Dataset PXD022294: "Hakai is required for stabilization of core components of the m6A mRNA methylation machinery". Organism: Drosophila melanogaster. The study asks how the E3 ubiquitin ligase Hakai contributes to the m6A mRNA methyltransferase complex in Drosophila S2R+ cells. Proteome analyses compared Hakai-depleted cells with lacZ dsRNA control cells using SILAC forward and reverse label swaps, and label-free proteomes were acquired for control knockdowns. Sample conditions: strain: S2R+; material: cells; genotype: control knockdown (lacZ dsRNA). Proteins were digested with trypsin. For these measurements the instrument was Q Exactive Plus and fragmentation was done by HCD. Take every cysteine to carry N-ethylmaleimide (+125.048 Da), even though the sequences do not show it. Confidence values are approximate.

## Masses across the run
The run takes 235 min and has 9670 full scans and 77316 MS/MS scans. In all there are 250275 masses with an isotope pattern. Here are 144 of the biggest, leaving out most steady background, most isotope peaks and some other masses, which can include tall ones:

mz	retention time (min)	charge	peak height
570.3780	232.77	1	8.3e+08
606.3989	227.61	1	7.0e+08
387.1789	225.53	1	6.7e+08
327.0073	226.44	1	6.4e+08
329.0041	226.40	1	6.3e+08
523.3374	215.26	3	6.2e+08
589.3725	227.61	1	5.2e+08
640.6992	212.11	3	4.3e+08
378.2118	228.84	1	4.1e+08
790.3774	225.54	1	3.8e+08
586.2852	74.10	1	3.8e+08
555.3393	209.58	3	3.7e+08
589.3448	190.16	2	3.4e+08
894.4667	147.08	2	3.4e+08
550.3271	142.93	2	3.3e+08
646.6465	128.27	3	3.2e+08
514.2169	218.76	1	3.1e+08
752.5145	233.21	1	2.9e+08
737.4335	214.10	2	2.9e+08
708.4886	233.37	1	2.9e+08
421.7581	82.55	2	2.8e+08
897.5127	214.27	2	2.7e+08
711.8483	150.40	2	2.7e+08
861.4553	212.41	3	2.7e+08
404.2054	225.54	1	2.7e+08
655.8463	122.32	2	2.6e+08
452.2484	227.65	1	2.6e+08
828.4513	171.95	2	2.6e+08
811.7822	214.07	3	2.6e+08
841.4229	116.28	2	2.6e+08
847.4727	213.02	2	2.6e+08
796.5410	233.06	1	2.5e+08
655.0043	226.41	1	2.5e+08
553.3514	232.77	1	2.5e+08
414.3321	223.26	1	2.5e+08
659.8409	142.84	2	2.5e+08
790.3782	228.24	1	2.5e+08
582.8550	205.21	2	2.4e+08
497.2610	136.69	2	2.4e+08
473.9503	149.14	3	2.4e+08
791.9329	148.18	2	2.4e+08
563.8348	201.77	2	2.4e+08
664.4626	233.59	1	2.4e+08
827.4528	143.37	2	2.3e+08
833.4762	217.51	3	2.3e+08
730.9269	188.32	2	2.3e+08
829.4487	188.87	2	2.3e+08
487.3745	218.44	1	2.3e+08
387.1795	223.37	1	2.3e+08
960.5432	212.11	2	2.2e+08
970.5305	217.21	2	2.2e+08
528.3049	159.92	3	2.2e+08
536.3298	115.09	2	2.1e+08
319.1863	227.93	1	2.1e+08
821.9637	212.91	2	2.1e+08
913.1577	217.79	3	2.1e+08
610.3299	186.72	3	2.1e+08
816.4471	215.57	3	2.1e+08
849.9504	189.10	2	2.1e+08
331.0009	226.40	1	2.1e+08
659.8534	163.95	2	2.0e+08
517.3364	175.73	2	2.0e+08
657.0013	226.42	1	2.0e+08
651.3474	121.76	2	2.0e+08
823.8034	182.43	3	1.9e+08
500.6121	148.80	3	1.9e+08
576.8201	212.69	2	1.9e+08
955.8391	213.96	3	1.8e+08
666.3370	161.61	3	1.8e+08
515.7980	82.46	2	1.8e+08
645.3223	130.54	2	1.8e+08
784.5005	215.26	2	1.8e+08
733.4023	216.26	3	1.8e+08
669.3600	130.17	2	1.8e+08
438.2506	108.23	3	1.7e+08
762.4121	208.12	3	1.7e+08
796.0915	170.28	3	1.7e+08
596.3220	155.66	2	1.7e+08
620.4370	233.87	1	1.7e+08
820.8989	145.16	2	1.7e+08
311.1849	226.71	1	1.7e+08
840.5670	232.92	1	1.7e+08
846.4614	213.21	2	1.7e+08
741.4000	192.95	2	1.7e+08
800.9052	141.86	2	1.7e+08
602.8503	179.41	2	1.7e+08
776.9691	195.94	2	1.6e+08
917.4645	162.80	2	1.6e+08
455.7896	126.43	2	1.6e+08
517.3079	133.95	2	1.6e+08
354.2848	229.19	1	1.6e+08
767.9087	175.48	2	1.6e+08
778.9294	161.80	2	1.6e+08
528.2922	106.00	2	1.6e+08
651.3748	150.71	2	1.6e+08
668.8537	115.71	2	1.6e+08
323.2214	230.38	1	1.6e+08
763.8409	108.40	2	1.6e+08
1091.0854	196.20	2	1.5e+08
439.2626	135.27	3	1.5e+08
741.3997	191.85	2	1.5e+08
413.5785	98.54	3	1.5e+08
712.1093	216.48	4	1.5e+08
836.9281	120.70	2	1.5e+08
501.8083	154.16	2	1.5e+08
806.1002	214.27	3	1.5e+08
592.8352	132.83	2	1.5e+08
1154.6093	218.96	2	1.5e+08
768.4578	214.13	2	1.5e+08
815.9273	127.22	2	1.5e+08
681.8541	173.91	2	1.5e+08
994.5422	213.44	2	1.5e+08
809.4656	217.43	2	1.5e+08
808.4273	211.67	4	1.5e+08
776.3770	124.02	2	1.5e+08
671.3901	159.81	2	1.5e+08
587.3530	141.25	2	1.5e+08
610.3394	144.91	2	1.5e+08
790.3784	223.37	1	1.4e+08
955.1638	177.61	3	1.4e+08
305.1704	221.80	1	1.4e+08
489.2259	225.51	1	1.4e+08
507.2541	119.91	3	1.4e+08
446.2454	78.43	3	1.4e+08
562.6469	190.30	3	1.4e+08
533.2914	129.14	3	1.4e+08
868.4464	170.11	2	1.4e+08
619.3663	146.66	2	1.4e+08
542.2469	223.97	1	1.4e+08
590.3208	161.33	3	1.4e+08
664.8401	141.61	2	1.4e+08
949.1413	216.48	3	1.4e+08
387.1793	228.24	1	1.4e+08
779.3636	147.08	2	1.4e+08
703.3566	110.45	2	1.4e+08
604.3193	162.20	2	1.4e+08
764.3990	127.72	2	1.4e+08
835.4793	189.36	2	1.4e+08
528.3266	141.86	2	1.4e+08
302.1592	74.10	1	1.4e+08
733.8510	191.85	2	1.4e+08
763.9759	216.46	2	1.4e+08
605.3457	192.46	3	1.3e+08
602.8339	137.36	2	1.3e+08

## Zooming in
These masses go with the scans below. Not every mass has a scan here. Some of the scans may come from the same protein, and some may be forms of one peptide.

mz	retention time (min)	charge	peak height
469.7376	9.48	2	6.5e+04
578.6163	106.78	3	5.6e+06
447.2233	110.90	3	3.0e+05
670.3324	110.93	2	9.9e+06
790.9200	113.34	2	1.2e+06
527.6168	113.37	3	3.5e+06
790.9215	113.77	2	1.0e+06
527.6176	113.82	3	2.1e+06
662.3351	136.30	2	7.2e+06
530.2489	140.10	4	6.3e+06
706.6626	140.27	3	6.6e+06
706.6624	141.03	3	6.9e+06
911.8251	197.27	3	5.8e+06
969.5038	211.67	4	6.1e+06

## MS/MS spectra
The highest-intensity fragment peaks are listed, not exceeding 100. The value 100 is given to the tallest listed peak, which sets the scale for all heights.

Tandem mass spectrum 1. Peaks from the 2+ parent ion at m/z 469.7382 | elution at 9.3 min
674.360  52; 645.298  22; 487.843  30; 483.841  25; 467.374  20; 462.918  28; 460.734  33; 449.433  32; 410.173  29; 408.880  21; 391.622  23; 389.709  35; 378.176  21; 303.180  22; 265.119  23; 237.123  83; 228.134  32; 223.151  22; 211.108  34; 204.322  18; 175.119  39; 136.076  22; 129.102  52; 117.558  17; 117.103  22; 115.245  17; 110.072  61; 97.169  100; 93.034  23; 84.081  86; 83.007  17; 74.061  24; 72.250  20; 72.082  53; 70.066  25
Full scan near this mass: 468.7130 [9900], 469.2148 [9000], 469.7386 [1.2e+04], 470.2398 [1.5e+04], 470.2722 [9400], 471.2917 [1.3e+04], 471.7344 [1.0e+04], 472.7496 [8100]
Peak labels: nothing assigned
Peptide candidates: none found

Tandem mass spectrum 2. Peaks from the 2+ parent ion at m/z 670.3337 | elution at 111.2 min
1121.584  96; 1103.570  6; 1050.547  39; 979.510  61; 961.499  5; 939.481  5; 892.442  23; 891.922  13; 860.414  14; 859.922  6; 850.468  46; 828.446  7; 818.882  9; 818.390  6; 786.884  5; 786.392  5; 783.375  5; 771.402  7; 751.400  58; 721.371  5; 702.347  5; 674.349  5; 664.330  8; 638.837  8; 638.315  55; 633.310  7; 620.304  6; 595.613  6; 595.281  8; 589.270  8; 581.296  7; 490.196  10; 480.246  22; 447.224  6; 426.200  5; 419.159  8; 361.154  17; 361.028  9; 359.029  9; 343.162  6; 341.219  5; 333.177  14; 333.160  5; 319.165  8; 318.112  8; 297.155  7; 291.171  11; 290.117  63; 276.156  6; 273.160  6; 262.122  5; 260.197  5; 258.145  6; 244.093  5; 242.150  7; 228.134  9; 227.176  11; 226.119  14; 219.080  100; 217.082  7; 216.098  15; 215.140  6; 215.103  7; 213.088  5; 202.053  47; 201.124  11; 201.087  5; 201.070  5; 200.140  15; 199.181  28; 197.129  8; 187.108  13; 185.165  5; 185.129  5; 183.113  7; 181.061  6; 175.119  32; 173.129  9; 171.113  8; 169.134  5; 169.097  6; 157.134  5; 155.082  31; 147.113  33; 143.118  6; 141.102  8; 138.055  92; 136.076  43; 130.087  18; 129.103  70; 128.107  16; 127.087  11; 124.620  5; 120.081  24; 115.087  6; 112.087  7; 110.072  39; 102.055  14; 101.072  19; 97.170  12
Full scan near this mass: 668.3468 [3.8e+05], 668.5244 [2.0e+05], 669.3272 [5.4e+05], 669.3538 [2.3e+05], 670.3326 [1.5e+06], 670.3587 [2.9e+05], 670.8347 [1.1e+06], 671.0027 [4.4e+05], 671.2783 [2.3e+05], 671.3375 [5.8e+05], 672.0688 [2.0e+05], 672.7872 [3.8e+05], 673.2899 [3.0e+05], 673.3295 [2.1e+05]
Peak labels:
imm E: 102.055
imm F: 120.081
y1-H2O: 129.103
y1-NH3: 130.087
internal IG-CO: 143.118
y1: 147.113
b2-CH4SO: 155.082
internal IG: 171.113
b2-H2O: 201.070
internal AE: 201.087
b2: 219.080
b3-CH4SO: 226.119
y2-H2O: 258.145
a3: 262.122
y2: 276.156
b3: 290.117
b4-CH4SO: 297.155
a4: 333.160
y3: 333.177
b4: 361.154
internal M[Oxidation]AAE: 419.159
b5-CH4SO: 426.200
y4: 480.246
b5: 490.196
y5: 581.296
b6: 589.270
y6-H2O: 620.304
y6: 638.315
b7: 702.347
y7: 751.400
y8: 850.468
b9: 860.414
y9-H2O: 961.499
y9: 979.510
y10: 1050.547
y11-H2O: 1103.570
y11: 1121.584
Peptide candidates:
1. AM[Oxidation]AAEVIGTFGEK	0.99
Source protein: Nuclear pore complex protein Nup205 (Nup205, Q8IQV9)

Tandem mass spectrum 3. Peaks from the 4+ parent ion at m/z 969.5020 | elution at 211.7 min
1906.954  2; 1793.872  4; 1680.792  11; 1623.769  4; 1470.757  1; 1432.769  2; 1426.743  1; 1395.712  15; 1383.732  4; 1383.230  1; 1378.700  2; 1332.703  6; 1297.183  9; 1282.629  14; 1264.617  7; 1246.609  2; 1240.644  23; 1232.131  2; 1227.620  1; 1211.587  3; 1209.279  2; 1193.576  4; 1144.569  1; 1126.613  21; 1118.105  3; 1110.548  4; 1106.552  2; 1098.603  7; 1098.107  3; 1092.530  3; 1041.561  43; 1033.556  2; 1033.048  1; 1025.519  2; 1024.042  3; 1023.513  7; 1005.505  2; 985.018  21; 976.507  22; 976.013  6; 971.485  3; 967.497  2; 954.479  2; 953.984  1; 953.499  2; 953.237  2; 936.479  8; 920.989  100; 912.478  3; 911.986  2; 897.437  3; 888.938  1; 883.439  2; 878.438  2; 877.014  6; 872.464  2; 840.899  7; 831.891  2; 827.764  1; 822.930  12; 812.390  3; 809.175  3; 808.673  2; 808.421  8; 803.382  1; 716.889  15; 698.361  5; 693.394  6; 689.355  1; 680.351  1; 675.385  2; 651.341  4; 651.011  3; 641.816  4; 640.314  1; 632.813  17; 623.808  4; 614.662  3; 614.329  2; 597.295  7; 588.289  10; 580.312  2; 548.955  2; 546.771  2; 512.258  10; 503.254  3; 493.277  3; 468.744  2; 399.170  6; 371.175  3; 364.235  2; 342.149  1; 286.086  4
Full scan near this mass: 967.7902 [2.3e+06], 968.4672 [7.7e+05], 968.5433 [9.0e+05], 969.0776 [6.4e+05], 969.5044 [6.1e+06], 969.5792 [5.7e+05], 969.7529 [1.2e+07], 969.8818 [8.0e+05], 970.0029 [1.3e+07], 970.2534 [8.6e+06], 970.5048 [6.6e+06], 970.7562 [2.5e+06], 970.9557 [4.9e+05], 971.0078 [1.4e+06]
Peak labels:
internal CG: 286.086
internal LC: 342.149
b3: 364.235
internal LCG: 399.170
b8(2+): 468.744
b4: 493.277
b9-H2O(2+): 503.254
b9(2+): 512.258
b10-H2O(2+): 546.771
y13(3+): 548.955
b5: 580.312
b11-H2O(2+): 597.295
y15(3+): 614.329
y15(3+) M+1: 614.662
b12-H2O(2+): 632.813
b12(2+): 641.816
b6-H2O: 675.385
b13-H2O(2+): 689.355
b6: 693.394
b13(2+): 698.361
y11(2+): 716.889
b14-H2O(2+): 803.382
b7: 808.421
b14(2+): 812.390
y13(2+): 822.930
b15-H2O(2+): 831.891
b15(2+): 840.899
y14(2+): 872.464
b16(2+): 897.437
y15-H2O(2+): 911.986
y15-NH3(2+): 912.478
y15(2+): 920.989
b8: 936.479
b17(2+): 953.984
b17(2+) M+1: 954.479
y16-H2O(2+): 976.013
y16-NH3(2+): 976.507
y16(2+): 985.018
b9-H2O: 1005.505
b9: 1023.513
y17-NH3(2+): 1033.048
y17-NH3(2+) M+1: 1033.556
y17(2+): 1041.561
b10-H2O: 1092.530
y18(2+): 1098.107
y18(2+) M+1: 1098.603
b10: 1110.548
y19-NH3(2+): 1118.105
y19(2+): 1126.613
b11-H2O: 1193.576
b11: 1211.587
y20-NH3(2+): 1232.131
y20(2+): 1240.644
b12-H2O: 1264.617
b12: 1282.629
y21(2+): 1297.183
y22(2+): 1332.703
y23(2+): 1383.230
y23(2+) M+1: 1383.732
b13: 1395.712
y24(2+): 1426.743
y11: 1432.769
b14: 1623.769
b15: 1680.792
b16: 1793.872
b17: 1906.954
Peptide candidates:
1. HILESLDQSSTALCGILQPVPDHLRPLYVYESR	0.99
Source protein: Nuclear pore complex protein Nup205 (Nup205, Q8IQV9)

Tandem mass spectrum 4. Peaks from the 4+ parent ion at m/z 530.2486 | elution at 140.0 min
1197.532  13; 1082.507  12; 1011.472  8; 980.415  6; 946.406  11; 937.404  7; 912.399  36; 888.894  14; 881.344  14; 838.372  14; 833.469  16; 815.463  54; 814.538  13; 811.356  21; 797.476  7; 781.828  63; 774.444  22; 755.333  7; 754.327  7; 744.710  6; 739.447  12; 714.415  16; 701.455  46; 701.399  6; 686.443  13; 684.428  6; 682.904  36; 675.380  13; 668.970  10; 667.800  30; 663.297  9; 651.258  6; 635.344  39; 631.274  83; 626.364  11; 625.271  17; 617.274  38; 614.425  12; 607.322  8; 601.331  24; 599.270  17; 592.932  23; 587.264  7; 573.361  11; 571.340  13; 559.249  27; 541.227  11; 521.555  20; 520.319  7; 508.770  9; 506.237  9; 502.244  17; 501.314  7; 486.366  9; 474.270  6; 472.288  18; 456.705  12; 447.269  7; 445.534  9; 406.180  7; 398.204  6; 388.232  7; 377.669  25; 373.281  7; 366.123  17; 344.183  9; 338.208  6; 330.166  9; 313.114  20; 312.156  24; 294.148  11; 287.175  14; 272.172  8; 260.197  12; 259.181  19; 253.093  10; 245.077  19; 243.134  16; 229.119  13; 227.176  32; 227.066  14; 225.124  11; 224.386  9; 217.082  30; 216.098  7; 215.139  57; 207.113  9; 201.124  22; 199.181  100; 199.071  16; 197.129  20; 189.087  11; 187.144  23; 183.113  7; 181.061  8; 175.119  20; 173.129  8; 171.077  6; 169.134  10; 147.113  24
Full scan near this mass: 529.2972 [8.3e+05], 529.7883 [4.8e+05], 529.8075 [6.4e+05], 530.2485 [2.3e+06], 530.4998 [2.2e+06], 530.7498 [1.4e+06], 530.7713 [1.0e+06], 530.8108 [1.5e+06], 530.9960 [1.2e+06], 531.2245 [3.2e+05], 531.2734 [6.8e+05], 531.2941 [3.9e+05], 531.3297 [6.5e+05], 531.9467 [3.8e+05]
Peak labels:
y1: 175.119
a2: 199.181
b2: 227.176
internal IDT-H2O: 312.156
internal IDT: 330.166
y5(2+): 377.669
y6(2+): 406.180
y11(3+): 445.534
y7(2+): 456.705
y3: 502.244
y8(2+): 506.237
y12(3+): 521.555
y13(3+): 559.249
y14(3+): 592.932
y10(2+): 599.270
y4: 617.274
y15(3+): 631.274
y11(2+): 667.800
y16(3+): 668.970
y5: 754.327
y12(2+): 781.828
y6: 811.356
y13(2+): 838.372
y14(2+): 888.894
y7: 912.399
y15-H2O(2+): 937.404
y15(2+): 946.406
y8: 1011.472
y9: 1082.507
y10: 1197.532
Peptide candidates:
1. LIDTICHDAVTGHDVCR	0.99
Source protein: Nuclear pore complex protein Nup205 (Nup205, Q8IQV9)

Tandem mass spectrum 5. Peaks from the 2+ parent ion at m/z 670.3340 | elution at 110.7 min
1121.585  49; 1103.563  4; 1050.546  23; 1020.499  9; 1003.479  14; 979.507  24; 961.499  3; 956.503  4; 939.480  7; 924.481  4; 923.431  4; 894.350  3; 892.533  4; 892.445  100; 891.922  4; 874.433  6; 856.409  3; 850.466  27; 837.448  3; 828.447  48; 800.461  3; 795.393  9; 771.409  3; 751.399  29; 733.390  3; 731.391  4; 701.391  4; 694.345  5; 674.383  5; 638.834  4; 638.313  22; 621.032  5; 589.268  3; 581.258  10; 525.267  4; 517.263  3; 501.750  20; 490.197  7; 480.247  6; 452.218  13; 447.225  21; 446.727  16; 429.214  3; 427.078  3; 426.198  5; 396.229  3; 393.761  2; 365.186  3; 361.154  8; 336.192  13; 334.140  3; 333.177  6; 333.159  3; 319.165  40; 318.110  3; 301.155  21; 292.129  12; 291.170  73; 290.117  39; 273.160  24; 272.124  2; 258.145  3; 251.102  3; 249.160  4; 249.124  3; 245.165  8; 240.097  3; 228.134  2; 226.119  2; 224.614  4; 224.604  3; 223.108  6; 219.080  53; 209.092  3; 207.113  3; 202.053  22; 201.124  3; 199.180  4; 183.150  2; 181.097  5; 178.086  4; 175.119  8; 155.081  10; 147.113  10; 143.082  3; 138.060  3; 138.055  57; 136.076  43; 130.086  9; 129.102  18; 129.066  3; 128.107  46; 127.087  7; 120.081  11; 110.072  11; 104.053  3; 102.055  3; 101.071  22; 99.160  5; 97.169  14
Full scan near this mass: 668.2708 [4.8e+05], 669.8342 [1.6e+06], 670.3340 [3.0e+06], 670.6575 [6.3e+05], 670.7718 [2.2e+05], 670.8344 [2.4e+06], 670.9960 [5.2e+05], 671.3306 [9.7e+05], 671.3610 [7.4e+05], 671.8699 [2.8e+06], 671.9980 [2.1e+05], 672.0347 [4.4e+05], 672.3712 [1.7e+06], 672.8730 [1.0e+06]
The same precursor as scan 2 and at about the same time. Recurring here: that scan's y3, y4, y6, y7, y8, y9, y10 and y11.
Peak labels:
imm E: 102.055
imm M: 104.053
imm F: 120.081
y1-H2O: 129.102
y1-NH3: 130.086
y1: 147.113
b2-CH4SO: 155.081
b2: 219.080
b3-CH4SO: 226.119
y2-H2O: 258.145
internal AAE: 272.124
b3: 290.117
a4: 333.159
y3: 333.177
internal FGE: 334.140
b4: 361.154
b5-CH4SO: 426.198
y4: 480.247
b5: 490.197
y10-NH3(2+): 517.263
b6-CH4SO: 525.267
b6: 589.268
y6: 638.313
y7-H2O: 733.390
y7: 751.399
y8: 850.466
y9-H2O: 961.499
y9: 979.507
y10: 1050.546
y11: 1121.585
Peptide candidates:
1. AM[Oxidation]AAEVIGTFGEK	0.99
Source protein: Nuclear pore complex protein Nup205 (Nup205, Q8IQV9)

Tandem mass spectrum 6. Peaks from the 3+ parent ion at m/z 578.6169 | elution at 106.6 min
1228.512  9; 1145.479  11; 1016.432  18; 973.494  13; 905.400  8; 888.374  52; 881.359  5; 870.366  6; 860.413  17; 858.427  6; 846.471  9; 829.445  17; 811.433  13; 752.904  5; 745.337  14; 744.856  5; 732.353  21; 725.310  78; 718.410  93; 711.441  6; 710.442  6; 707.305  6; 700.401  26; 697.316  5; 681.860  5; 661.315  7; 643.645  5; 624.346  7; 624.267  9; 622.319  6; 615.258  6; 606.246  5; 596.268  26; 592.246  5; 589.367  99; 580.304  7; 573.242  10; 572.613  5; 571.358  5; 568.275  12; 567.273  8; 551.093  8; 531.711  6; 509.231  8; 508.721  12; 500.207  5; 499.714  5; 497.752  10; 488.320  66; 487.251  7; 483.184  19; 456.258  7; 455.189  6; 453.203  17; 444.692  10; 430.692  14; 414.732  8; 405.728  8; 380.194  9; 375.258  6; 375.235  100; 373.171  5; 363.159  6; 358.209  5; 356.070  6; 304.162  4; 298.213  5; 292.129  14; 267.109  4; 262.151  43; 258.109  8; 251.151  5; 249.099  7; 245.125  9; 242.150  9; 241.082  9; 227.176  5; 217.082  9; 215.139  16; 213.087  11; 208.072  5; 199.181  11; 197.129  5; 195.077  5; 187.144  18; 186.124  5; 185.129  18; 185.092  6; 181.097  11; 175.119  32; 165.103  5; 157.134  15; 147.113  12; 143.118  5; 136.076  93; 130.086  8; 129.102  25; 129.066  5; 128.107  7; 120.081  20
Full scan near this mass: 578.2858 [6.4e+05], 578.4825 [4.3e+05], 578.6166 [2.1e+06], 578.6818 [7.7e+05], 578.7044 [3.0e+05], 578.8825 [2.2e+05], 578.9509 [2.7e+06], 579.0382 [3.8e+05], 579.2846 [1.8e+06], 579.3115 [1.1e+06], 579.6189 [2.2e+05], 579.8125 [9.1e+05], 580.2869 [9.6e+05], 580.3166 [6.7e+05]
Peak labels:
imm Y: 136.076
y1: 175.119
internal TL-CO: 187.144
internal TL-H2O: 197.129
internal LI-CO: 199.181
internal TL: 215.139
b2: 217.082
internal LI: 227.176
y2-NH3: 245.125
internal EH-H2O: 249.099
internal HL: 251.151
internal QE: 258.109
y2: 262.151
internal EH: 267.109
internal YQ: 292.129
y3-NH3: 358.209
b6(2+): 363.159
y3: 375.235
internal EHL: 380.194
y7-H2O(2+): 414.732
b7(2+): 444.692
a4: 455.189
b4: 483.184
y4: 488.320
b8-H2O(2+): 499.714
b8-NH3(2+): 500.207
b8(2+): 508.721
a5: 568.275
y5-H2O: 571.358
parent-H2O(3+): 572.613
b9(2+): 573.242
y5: 589.367
b5: 596.268
b10-NH3(2+): 615.258
a6: 697.316
y6-H2O: 700.401
b6-H2O: 707.305
y6: 718.410
b6: 725.310
y7-NH3: 829.445
y7: 846.471
b7-H2O: 870.366
b7: 888.374
b8: 1016.432
b9: 1145.479
b10-H2O: 1228.512
Peptide candidates:
1. TDEHLEYQETLISR	0.99
Source protein: Nuclear pore complex protein Nup205 (Nup205, Q8IQV9)

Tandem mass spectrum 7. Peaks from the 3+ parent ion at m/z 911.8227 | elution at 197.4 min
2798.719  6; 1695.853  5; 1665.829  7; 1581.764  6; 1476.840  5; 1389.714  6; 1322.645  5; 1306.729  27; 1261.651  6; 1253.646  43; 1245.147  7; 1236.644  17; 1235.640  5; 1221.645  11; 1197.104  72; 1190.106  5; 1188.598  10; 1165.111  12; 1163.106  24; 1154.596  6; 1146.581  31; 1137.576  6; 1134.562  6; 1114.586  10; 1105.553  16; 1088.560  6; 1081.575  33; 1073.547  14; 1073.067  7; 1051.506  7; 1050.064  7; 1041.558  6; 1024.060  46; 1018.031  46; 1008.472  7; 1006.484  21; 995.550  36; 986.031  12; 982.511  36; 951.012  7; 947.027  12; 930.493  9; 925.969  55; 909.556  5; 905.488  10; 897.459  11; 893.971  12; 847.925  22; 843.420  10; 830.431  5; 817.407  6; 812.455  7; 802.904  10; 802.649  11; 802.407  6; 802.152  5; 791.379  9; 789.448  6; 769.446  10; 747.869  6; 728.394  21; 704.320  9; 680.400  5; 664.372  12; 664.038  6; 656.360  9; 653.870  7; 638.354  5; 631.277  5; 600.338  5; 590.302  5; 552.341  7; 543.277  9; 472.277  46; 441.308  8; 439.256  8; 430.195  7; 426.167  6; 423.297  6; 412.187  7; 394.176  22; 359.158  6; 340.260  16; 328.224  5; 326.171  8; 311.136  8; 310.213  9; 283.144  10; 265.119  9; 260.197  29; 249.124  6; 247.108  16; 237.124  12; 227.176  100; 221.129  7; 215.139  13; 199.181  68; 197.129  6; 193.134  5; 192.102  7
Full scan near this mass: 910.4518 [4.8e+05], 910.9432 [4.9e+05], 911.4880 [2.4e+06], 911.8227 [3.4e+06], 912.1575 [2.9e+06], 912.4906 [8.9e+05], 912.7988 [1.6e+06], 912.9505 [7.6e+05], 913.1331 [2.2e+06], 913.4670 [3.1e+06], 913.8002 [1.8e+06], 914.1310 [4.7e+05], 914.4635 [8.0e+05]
Peak labels:
internal LT-H2O: 197.129
a2: 199.181
internal LT: 215.139
b2: 227.176
y2: 260.197
internal LLT-H2O: 310.213
internal PDL: 326.171
internal LLT: 328.224
b3: 340.260
internal TEQ: 359.158
b4-H2O: 423.297
internal TEQA: 430.195
b4: 441.308
y4: 472.277
b5-H2O: 552.341
y5: 600.338
b6-H2O: 680.400
y6: 728.394
y12(2+): 747.869
b7: 769.446
y13(2+): 791.379
y7: 843.420
y14(2+): 847.925
y16-CH4SO(2+): 893.971
y15(2+): 897.459
parent-H2O(3+): 905.488
y16(2+): 925.969
y17(2+): 982.511
y18-CH4SO(2+): 986.031
y8: 1006.484
y18(2+): 1018.031
y19-NH3(2+): 1073.547
y9: 1105.553
y20-CH4SO(2+): 1114.586
y20-H2O(2+): 1137.576
y20(2+): 1146.581
y21-CH4SO(2+): 1165.111
y21-NH3(2+): 1188.598
y21(2+): 1197.104
y22-CH4SO(2+): 1221.645
y22(2+): 1253.646
y13: 1581.764
Peptide candidates:
1. LLLTEQALGVLSNM[Oxidation]KVYDQQPDLK at M+1	0.99
Source protein: Nuclear pore complex protein Nup205 (Nup205, Q8IQV9)

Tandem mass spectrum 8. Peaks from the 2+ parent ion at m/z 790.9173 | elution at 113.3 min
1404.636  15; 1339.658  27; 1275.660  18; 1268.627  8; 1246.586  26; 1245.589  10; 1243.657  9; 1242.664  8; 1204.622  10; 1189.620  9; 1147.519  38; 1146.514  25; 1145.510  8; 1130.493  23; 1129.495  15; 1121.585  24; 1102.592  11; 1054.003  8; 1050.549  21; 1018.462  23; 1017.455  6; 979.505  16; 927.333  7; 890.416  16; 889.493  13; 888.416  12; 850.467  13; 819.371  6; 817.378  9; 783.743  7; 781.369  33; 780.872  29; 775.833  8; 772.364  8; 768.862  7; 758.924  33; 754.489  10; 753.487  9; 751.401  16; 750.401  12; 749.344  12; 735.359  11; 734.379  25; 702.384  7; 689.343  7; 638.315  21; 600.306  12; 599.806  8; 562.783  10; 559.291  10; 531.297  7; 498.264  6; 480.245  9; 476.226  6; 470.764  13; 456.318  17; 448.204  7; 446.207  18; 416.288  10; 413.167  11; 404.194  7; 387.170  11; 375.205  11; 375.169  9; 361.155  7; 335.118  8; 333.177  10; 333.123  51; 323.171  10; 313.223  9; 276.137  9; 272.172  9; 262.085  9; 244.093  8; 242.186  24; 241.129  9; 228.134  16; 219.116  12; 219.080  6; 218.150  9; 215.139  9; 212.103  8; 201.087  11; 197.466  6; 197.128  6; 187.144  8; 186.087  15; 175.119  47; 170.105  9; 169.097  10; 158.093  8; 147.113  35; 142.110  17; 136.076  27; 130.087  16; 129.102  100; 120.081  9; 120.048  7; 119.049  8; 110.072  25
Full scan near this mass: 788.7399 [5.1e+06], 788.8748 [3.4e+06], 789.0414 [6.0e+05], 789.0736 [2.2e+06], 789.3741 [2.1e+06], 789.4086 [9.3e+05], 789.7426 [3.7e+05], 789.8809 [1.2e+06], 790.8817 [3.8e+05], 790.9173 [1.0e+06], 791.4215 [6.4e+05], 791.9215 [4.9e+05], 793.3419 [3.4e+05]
Against scan 5, the neutral mass is about 241.17 Da heavier. Recurring here: that scan's y3, y4, y6, y7, y8, y9, y10 and y11. Moved by the same mass: scan 5's b3 to 531.297 (b5 here).
Peak labels:
imm F: 120.081
y1-H2O: 129.102
y1-NH3: 130.087
y1: 147.113
b2: 242.186
b3: 313.223
y3: 333.177
y4: 480.245
b5: 531.297
y6: 638.315
y14-CH4SO(2+): 702.384
y14(2+): 734.379
y7: 751.401
parent-CH4SO(2+): 758.924
y8: 850.467
y9: 979.505
y10: 1050.549
y11: 1121.585
y12-CH4SO: 1204.622
y12: 1268.627
y13-CH4SO: 1275.660
y13: 1339.658
Peptide candidates:
1. LKAM[Oxidation]AAEVIGTFGEK	0.99
Source protein: Nuclear pore complex protein Nup205 (Nup205, Q8IQV9)

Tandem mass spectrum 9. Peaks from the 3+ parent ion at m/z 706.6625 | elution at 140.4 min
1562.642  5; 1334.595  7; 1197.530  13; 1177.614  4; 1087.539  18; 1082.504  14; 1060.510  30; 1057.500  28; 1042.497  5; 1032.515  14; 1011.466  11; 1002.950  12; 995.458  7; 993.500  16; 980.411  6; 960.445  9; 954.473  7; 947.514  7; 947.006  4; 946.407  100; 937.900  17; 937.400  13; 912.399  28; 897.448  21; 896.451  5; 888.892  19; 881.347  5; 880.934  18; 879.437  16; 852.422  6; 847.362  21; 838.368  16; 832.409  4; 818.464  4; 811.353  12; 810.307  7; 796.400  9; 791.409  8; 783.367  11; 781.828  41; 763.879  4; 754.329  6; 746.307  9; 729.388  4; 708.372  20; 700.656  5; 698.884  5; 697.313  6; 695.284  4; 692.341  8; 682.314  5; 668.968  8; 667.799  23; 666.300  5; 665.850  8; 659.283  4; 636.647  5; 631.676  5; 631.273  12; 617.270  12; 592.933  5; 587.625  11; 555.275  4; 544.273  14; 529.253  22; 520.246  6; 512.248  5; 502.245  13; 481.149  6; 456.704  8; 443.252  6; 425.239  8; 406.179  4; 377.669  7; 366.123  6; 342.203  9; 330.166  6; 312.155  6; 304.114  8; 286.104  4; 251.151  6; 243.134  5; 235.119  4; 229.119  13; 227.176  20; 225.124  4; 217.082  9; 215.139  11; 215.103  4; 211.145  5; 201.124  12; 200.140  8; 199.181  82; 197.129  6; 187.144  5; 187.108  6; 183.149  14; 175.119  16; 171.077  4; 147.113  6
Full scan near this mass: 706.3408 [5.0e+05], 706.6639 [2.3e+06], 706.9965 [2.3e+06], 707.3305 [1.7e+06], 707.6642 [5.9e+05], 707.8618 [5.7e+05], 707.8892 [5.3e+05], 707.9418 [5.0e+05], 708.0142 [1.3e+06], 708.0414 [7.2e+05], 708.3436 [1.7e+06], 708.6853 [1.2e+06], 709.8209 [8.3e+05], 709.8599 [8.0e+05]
The same neutral mass as scan 4, in a different charge state and at about the same time. Shared peaks include that scan's y11(2+), y12(2+), y13(2+), y14(2+), y14(3+), y15(2+), y15(3+) and y16(3+).
Peak labels:
y1: 175.119
internal DV-CO: 187.108
internal TI-CO: 187.144
internal TI-H2O: 197.129
a2: 199.181
internal VT: 201.124
internal DV: 215.103
internal TI: 215.139
internal DT: 217.082
b2: 227.176
internal ID: 229.119
internal IDT-H2O: 312.155
internal IDT: 330.166
b3: 342.203
internal CH: 366.123
y5(2+): 377.669
y6(2+): 406.179
b4-H2O: 425.239
b4: 443.252
y7(2+): 456.704
internal CHD: 481.149
y3: 502.245
y14(3+): 592.933
y4: 617.270
y15(3+): 631.273
y11-NH3(2+): 659.283
y11(2+): 667.799
y16(3+): 668.968
parent-H2O(3+): 700.656
y5: 754.329
y12(2+): 781.828
y6: 811.353
y13(2+): 838.368
y14(2+): 888.892
y7: 912.399
y15-H2O(2+): 937.400
y15-NH3(2+): 937.900
y15(2+): 946.407
y16(2+): 1002.950
y8: 1011.466
y9: 1082.504
y10: 1197.530
y11: 1334.595
y12: 1562.642
Peptide candidates:
1. LIDTICHDAVTGHDVCR	0.99
Source protein: Nuclear pore complex protein Nup205 (Nup205, Q8IQV9)

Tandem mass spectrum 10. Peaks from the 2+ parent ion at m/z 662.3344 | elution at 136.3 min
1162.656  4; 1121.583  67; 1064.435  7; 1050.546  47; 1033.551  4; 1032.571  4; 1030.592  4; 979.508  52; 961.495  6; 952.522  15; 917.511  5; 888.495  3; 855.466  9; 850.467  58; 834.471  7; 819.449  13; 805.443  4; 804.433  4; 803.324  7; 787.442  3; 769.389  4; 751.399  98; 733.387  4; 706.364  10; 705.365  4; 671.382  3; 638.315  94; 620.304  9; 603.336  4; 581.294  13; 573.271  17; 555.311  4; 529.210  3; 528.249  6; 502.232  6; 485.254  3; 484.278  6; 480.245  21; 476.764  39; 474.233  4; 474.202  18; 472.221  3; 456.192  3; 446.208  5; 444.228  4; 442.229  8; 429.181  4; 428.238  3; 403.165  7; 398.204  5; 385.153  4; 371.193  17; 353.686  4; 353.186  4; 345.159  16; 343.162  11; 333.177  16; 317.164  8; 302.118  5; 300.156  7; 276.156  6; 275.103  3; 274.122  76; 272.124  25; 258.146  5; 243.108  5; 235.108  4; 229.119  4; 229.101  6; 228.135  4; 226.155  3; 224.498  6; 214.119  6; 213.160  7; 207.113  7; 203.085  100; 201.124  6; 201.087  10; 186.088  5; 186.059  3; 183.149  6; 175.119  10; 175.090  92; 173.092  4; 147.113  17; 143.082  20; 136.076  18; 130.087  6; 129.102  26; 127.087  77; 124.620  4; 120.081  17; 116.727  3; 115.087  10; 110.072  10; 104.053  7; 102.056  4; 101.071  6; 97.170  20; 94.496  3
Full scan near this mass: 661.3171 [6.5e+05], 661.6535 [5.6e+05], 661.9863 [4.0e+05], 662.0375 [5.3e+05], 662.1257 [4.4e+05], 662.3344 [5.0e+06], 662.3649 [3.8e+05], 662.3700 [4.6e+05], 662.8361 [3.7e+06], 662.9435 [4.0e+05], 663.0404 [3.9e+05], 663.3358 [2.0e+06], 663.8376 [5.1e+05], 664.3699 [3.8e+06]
Relative to scan 2, the neutral mass is about 16.00 Da lighter. Recurring here: that scan's y4, y5, y6, y7, y8, y9, y10 and y11. Moved by the same mass: that scan's b2 to 203.085, b3 to 274.122, b4 to 345.159, b5 to 474.202, b6 to 573.271.
Peak labels:
imm E: 102.056
imm M: 104.053
internal AA-CO: 115.087
imm F: 120.081
y1-H2O: 129.102
y1-NH3: 130.087
internal AA: 143.082
y1: 147.113
internal AE-CO: 173.092
a2: 175.090
internal AE: 201.087
internal EV-CO: 201.124
b2: 203.085
internal VI: 213.160
internal EV: 229.119
y2-H2O: 258.146
internal AAE: 272.124
b3: 274.122
y2: 276.156
internal AEV: 300.156
a4: 317.164
y3: 333.177
b4: 345.159
internal AAEV: 371.193
internal MAAE: 403.165
a5: 446.208
b5-H2O: 456.192
b5: 474.202
y4: 480.245
b6: 573.271
y5: 581.294
y6-H2O: 620.304
y6: 638.315
y7-H2O: 733.387
y7: 751.399
y8: 850.467
y9-H2O: 961.495
y9: 979.508
y10: 1050.546
y11: 1121.583
Peptide candidates:
1. AMAAEVIGTFGEK	0.99
Source protein: Nuclear pore complex protein Nup205 (Nup205, Q8IQV9)

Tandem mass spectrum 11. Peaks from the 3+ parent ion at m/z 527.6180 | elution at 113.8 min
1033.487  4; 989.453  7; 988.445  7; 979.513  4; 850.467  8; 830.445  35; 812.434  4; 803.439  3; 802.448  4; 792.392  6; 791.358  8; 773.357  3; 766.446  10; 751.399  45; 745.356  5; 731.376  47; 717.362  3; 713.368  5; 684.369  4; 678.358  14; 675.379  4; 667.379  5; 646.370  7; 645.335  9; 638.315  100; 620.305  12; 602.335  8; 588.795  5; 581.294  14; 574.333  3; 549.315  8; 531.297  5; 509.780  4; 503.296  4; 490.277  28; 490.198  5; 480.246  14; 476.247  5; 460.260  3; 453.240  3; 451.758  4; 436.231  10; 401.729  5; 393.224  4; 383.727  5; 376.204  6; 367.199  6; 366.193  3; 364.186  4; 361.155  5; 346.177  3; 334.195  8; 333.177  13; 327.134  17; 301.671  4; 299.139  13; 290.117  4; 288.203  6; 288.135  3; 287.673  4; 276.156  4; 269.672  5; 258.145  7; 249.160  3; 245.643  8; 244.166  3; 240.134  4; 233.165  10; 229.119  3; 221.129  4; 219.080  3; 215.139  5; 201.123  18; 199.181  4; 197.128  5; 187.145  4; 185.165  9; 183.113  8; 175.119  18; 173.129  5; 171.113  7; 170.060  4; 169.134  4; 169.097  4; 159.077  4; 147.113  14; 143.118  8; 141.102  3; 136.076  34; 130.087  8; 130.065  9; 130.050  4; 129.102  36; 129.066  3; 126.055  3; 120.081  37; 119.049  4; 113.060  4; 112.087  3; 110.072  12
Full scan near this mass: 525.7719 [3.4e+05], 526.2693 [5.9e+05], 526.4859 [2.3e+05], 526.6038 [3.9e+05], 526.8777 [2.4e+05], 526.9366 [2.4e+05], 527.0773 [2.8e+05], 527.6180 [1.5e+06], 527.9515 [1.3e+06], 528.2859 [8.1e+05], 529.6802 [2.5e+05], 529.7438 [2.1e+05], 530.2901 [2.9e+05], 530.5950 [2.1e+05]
The same neutral mass as scan 8, in a different charge state and at about the same time. The peaks in common include that scan's b5, y1, y3, y4, y6, y7, y8 and y9.
Peak labels:
imm F: 120.081
y1-H2O: 129.102
y1-NH3: 130.087
internal IG-CO: 143.118
y1: 147.113
internal GT: 159.077
internal IG: 171.113
internal EV-CO: 201.123
internal AM[Oxidation]: 219.080
internal EV: 229.119
y2-H2O: 258.145
y2: 276.156
internal AM[Oxidation]A: 290.117
b6(2+): 301.671
y3: 333.177
internal AM[Oxidation]AA: 361.155
b7(2+): 366.193
y7-H2O(2+): 367.199
y7(2+): 376.204
b4: 460.260
y4: 480.246
b5: 531.297
y5: 581.294
b6: 602.335
y6-H2O: 620.305
y6: 638.315
b7-CH4SO: 667.379
b7-H2O: 713.368
b7: 731.376
y7: 751.399
b8-CH4SO: 766.446
a8: 802.448
b8-H2O: 812.434
b8: 830.445
y8: 850.467
y9: 979.513
Peptide candidates:
1. LKAM[Oxidation]AAEVIGTFGEK	0.99
Source protein: Nuclear pore complex protein Nup205 (Nup205, Q8IQV9)
Probable co-eluting peptide: ENRPFESAGVPAFR, charge 3, m/z 526.27; its peaks: y1 175.119, y3 393.224, y4 490.277, y6 646.370, b6 773.357, b9 988.445

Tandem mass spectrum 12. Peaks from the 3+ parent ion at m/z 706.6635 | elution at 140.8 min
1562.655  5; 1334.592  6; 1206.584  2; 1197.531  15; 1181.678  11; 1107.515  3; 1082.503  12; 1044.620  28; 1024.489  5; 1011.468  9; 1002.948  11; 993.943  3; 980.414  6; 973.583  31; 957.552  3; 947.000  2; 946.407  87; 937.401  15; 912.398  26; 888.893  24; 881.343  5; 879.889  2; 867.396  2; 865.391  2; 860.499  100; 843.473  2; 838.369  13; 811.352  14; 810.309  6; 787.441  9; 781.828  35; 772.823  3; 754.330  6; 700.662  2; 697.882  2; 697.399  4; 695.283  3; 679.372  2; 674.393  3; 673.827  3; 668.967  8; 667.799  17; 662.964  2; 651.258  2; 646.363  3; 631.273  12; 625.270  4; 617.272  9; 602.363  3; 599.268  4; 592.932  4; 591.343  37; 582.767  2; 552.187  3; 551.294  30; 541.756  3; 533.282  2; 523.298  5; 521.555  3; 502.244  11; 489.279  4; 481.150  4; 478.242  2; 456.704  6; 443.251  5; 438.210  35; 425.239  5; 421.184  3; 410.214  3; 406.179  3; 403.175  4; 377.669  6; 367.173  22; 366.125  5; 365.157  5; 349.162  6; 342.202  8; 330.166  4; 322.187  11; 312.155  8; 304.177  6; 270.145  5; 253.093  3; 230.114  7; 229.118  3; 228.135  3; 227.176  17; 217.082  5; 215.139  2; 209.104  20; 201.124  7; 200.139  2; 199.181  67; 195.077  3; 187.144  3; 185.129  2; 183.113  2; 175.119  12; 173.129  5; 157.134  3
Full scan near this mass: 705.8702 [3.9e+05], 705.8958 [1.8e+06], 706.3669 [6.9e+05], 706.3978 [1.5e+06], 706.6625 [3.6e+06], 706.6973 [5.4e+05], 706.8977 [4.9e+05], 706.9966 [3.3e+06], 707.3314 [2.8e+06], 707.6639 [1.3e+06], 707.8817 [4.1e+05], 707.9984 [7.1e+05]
The same precursor as scan 9 and at about the same time. Recurring here: scan 9's y12(2+), y13(2+), y14(2+), y14(3+), y15(2+), y15(3+), y16(2+) and y16(3+).
Peak labels:
internal VT-CO: 173.129
y1: 175.119
internal VT-H2O: 183.113
internal TI-CO: 187.144
a2: 199.181
internal VT: 201.124
internal TI: 215.139
internal DT: 217.082
b2: 227.176
internal ID: 229.118
internal HD: 253.093
internal IDT-H2O: 312.155
internal IDT: 330.166
b3: 342.202
internal CH: 366.125
y5(2+): 377.669
y2: 403.175
y6(2+): 406.179
b4-H2O: 425.239
b4: 443.251
y7(2+): 456.704
internal CHD: 481.150
y3: 502.244
y9(2+): 541.756
internal CHDA: 552.187
y14(3+): 592.932
y10(2+): 599.268
y4: 617.272
y15(3+): 631.273
y11(2+): 667.799
y16(3+): 668.967
b12-H2O(2+): 673.827
parent-H2O(3+): 700.662
y5: 754.330
y12-H2O(2+): 772.823
y12(2+): 781.828
y6: 811.352
y13(2+): 838.369
y14-H2O(2+): 879.889
y14(2+): 888.893
y7: 912.398
y15-H2O(2+): 937.401
y15(2+): 946.407
y16-H2O(2+): 993.943
y16(2+): 1002.948
y8: 1011.468
y9: 1082.503
b9: 1107.515
y10: 1197.531
b10: 1206.584
y11: 1334.592
y12: 1562.655
Peptide candidates:
1. LIDTICHDAVTGHDVCR	0.99
Source protein: Nuclear pore complex protein Nup205 (Nup205, Q8IQV9)
Probable co-eluting peptide: TQHAIPLNFLTR, charge 2, m/z 705.90; its peaks: b2 230.114, b3 367.173, b4 438.210, b5 551.294, y7 860.499, y8 973.583, y9 1044.620, y10 1181.678

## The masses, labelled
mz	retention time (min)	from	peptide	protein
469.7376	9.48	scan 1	unlabelled	-
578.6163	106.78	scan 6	TDEHLEYQETLISR	Nup205
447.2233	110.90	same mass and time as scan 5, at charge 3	AM[Oxidation]AAEVIGTFGEK	Nup205
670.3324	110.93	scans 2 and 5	AM[Oxidation]AAEVIGTFGEK	Nup205
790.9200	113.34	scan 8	LKAM[Oxidation]AAEVIGTFGEK	Nup205
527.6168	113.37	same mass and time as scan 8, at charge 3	LKAM[Oxidation]AAEVIGTFGEK	Nup205
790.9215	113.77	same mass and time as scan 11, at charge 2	LKAM[Oxidation]AAEVIGTFGEK	Nup205
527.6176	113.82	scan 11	LKAM[Oxidation]AAEVIGTFGEK	Nup205
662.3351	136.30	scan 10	AMAAEVIGTFGEK	Nup205
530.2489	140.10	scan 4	LIDTICHDAVTGHDVCR	Nup205
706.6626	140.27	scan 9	LIDTICHDAVTGHDVCR	Nup205
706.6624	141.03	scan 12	LIDTICHDAVTGHDVCR	Nup205
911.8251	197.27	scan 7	LLLTEQALGVLSNM[Oxidation]KVYDQQPDLK at M+1	Nup205
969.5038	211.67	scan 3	HILESLDQSSTALCGILQPVPDHLRPLYVYESR	Nup205

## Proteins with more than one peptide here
- Scans 2, 3, 4, 5, 6, 7, 8, 9, 10, 11 and 12: 6 peptides of Nuclear pore complex protein Nup205 (Nup205, Q8IQV9). These scans cover residues 1541-1554, 1573-1604, 1635-1667 and 1683-1706 of its 2090 residues.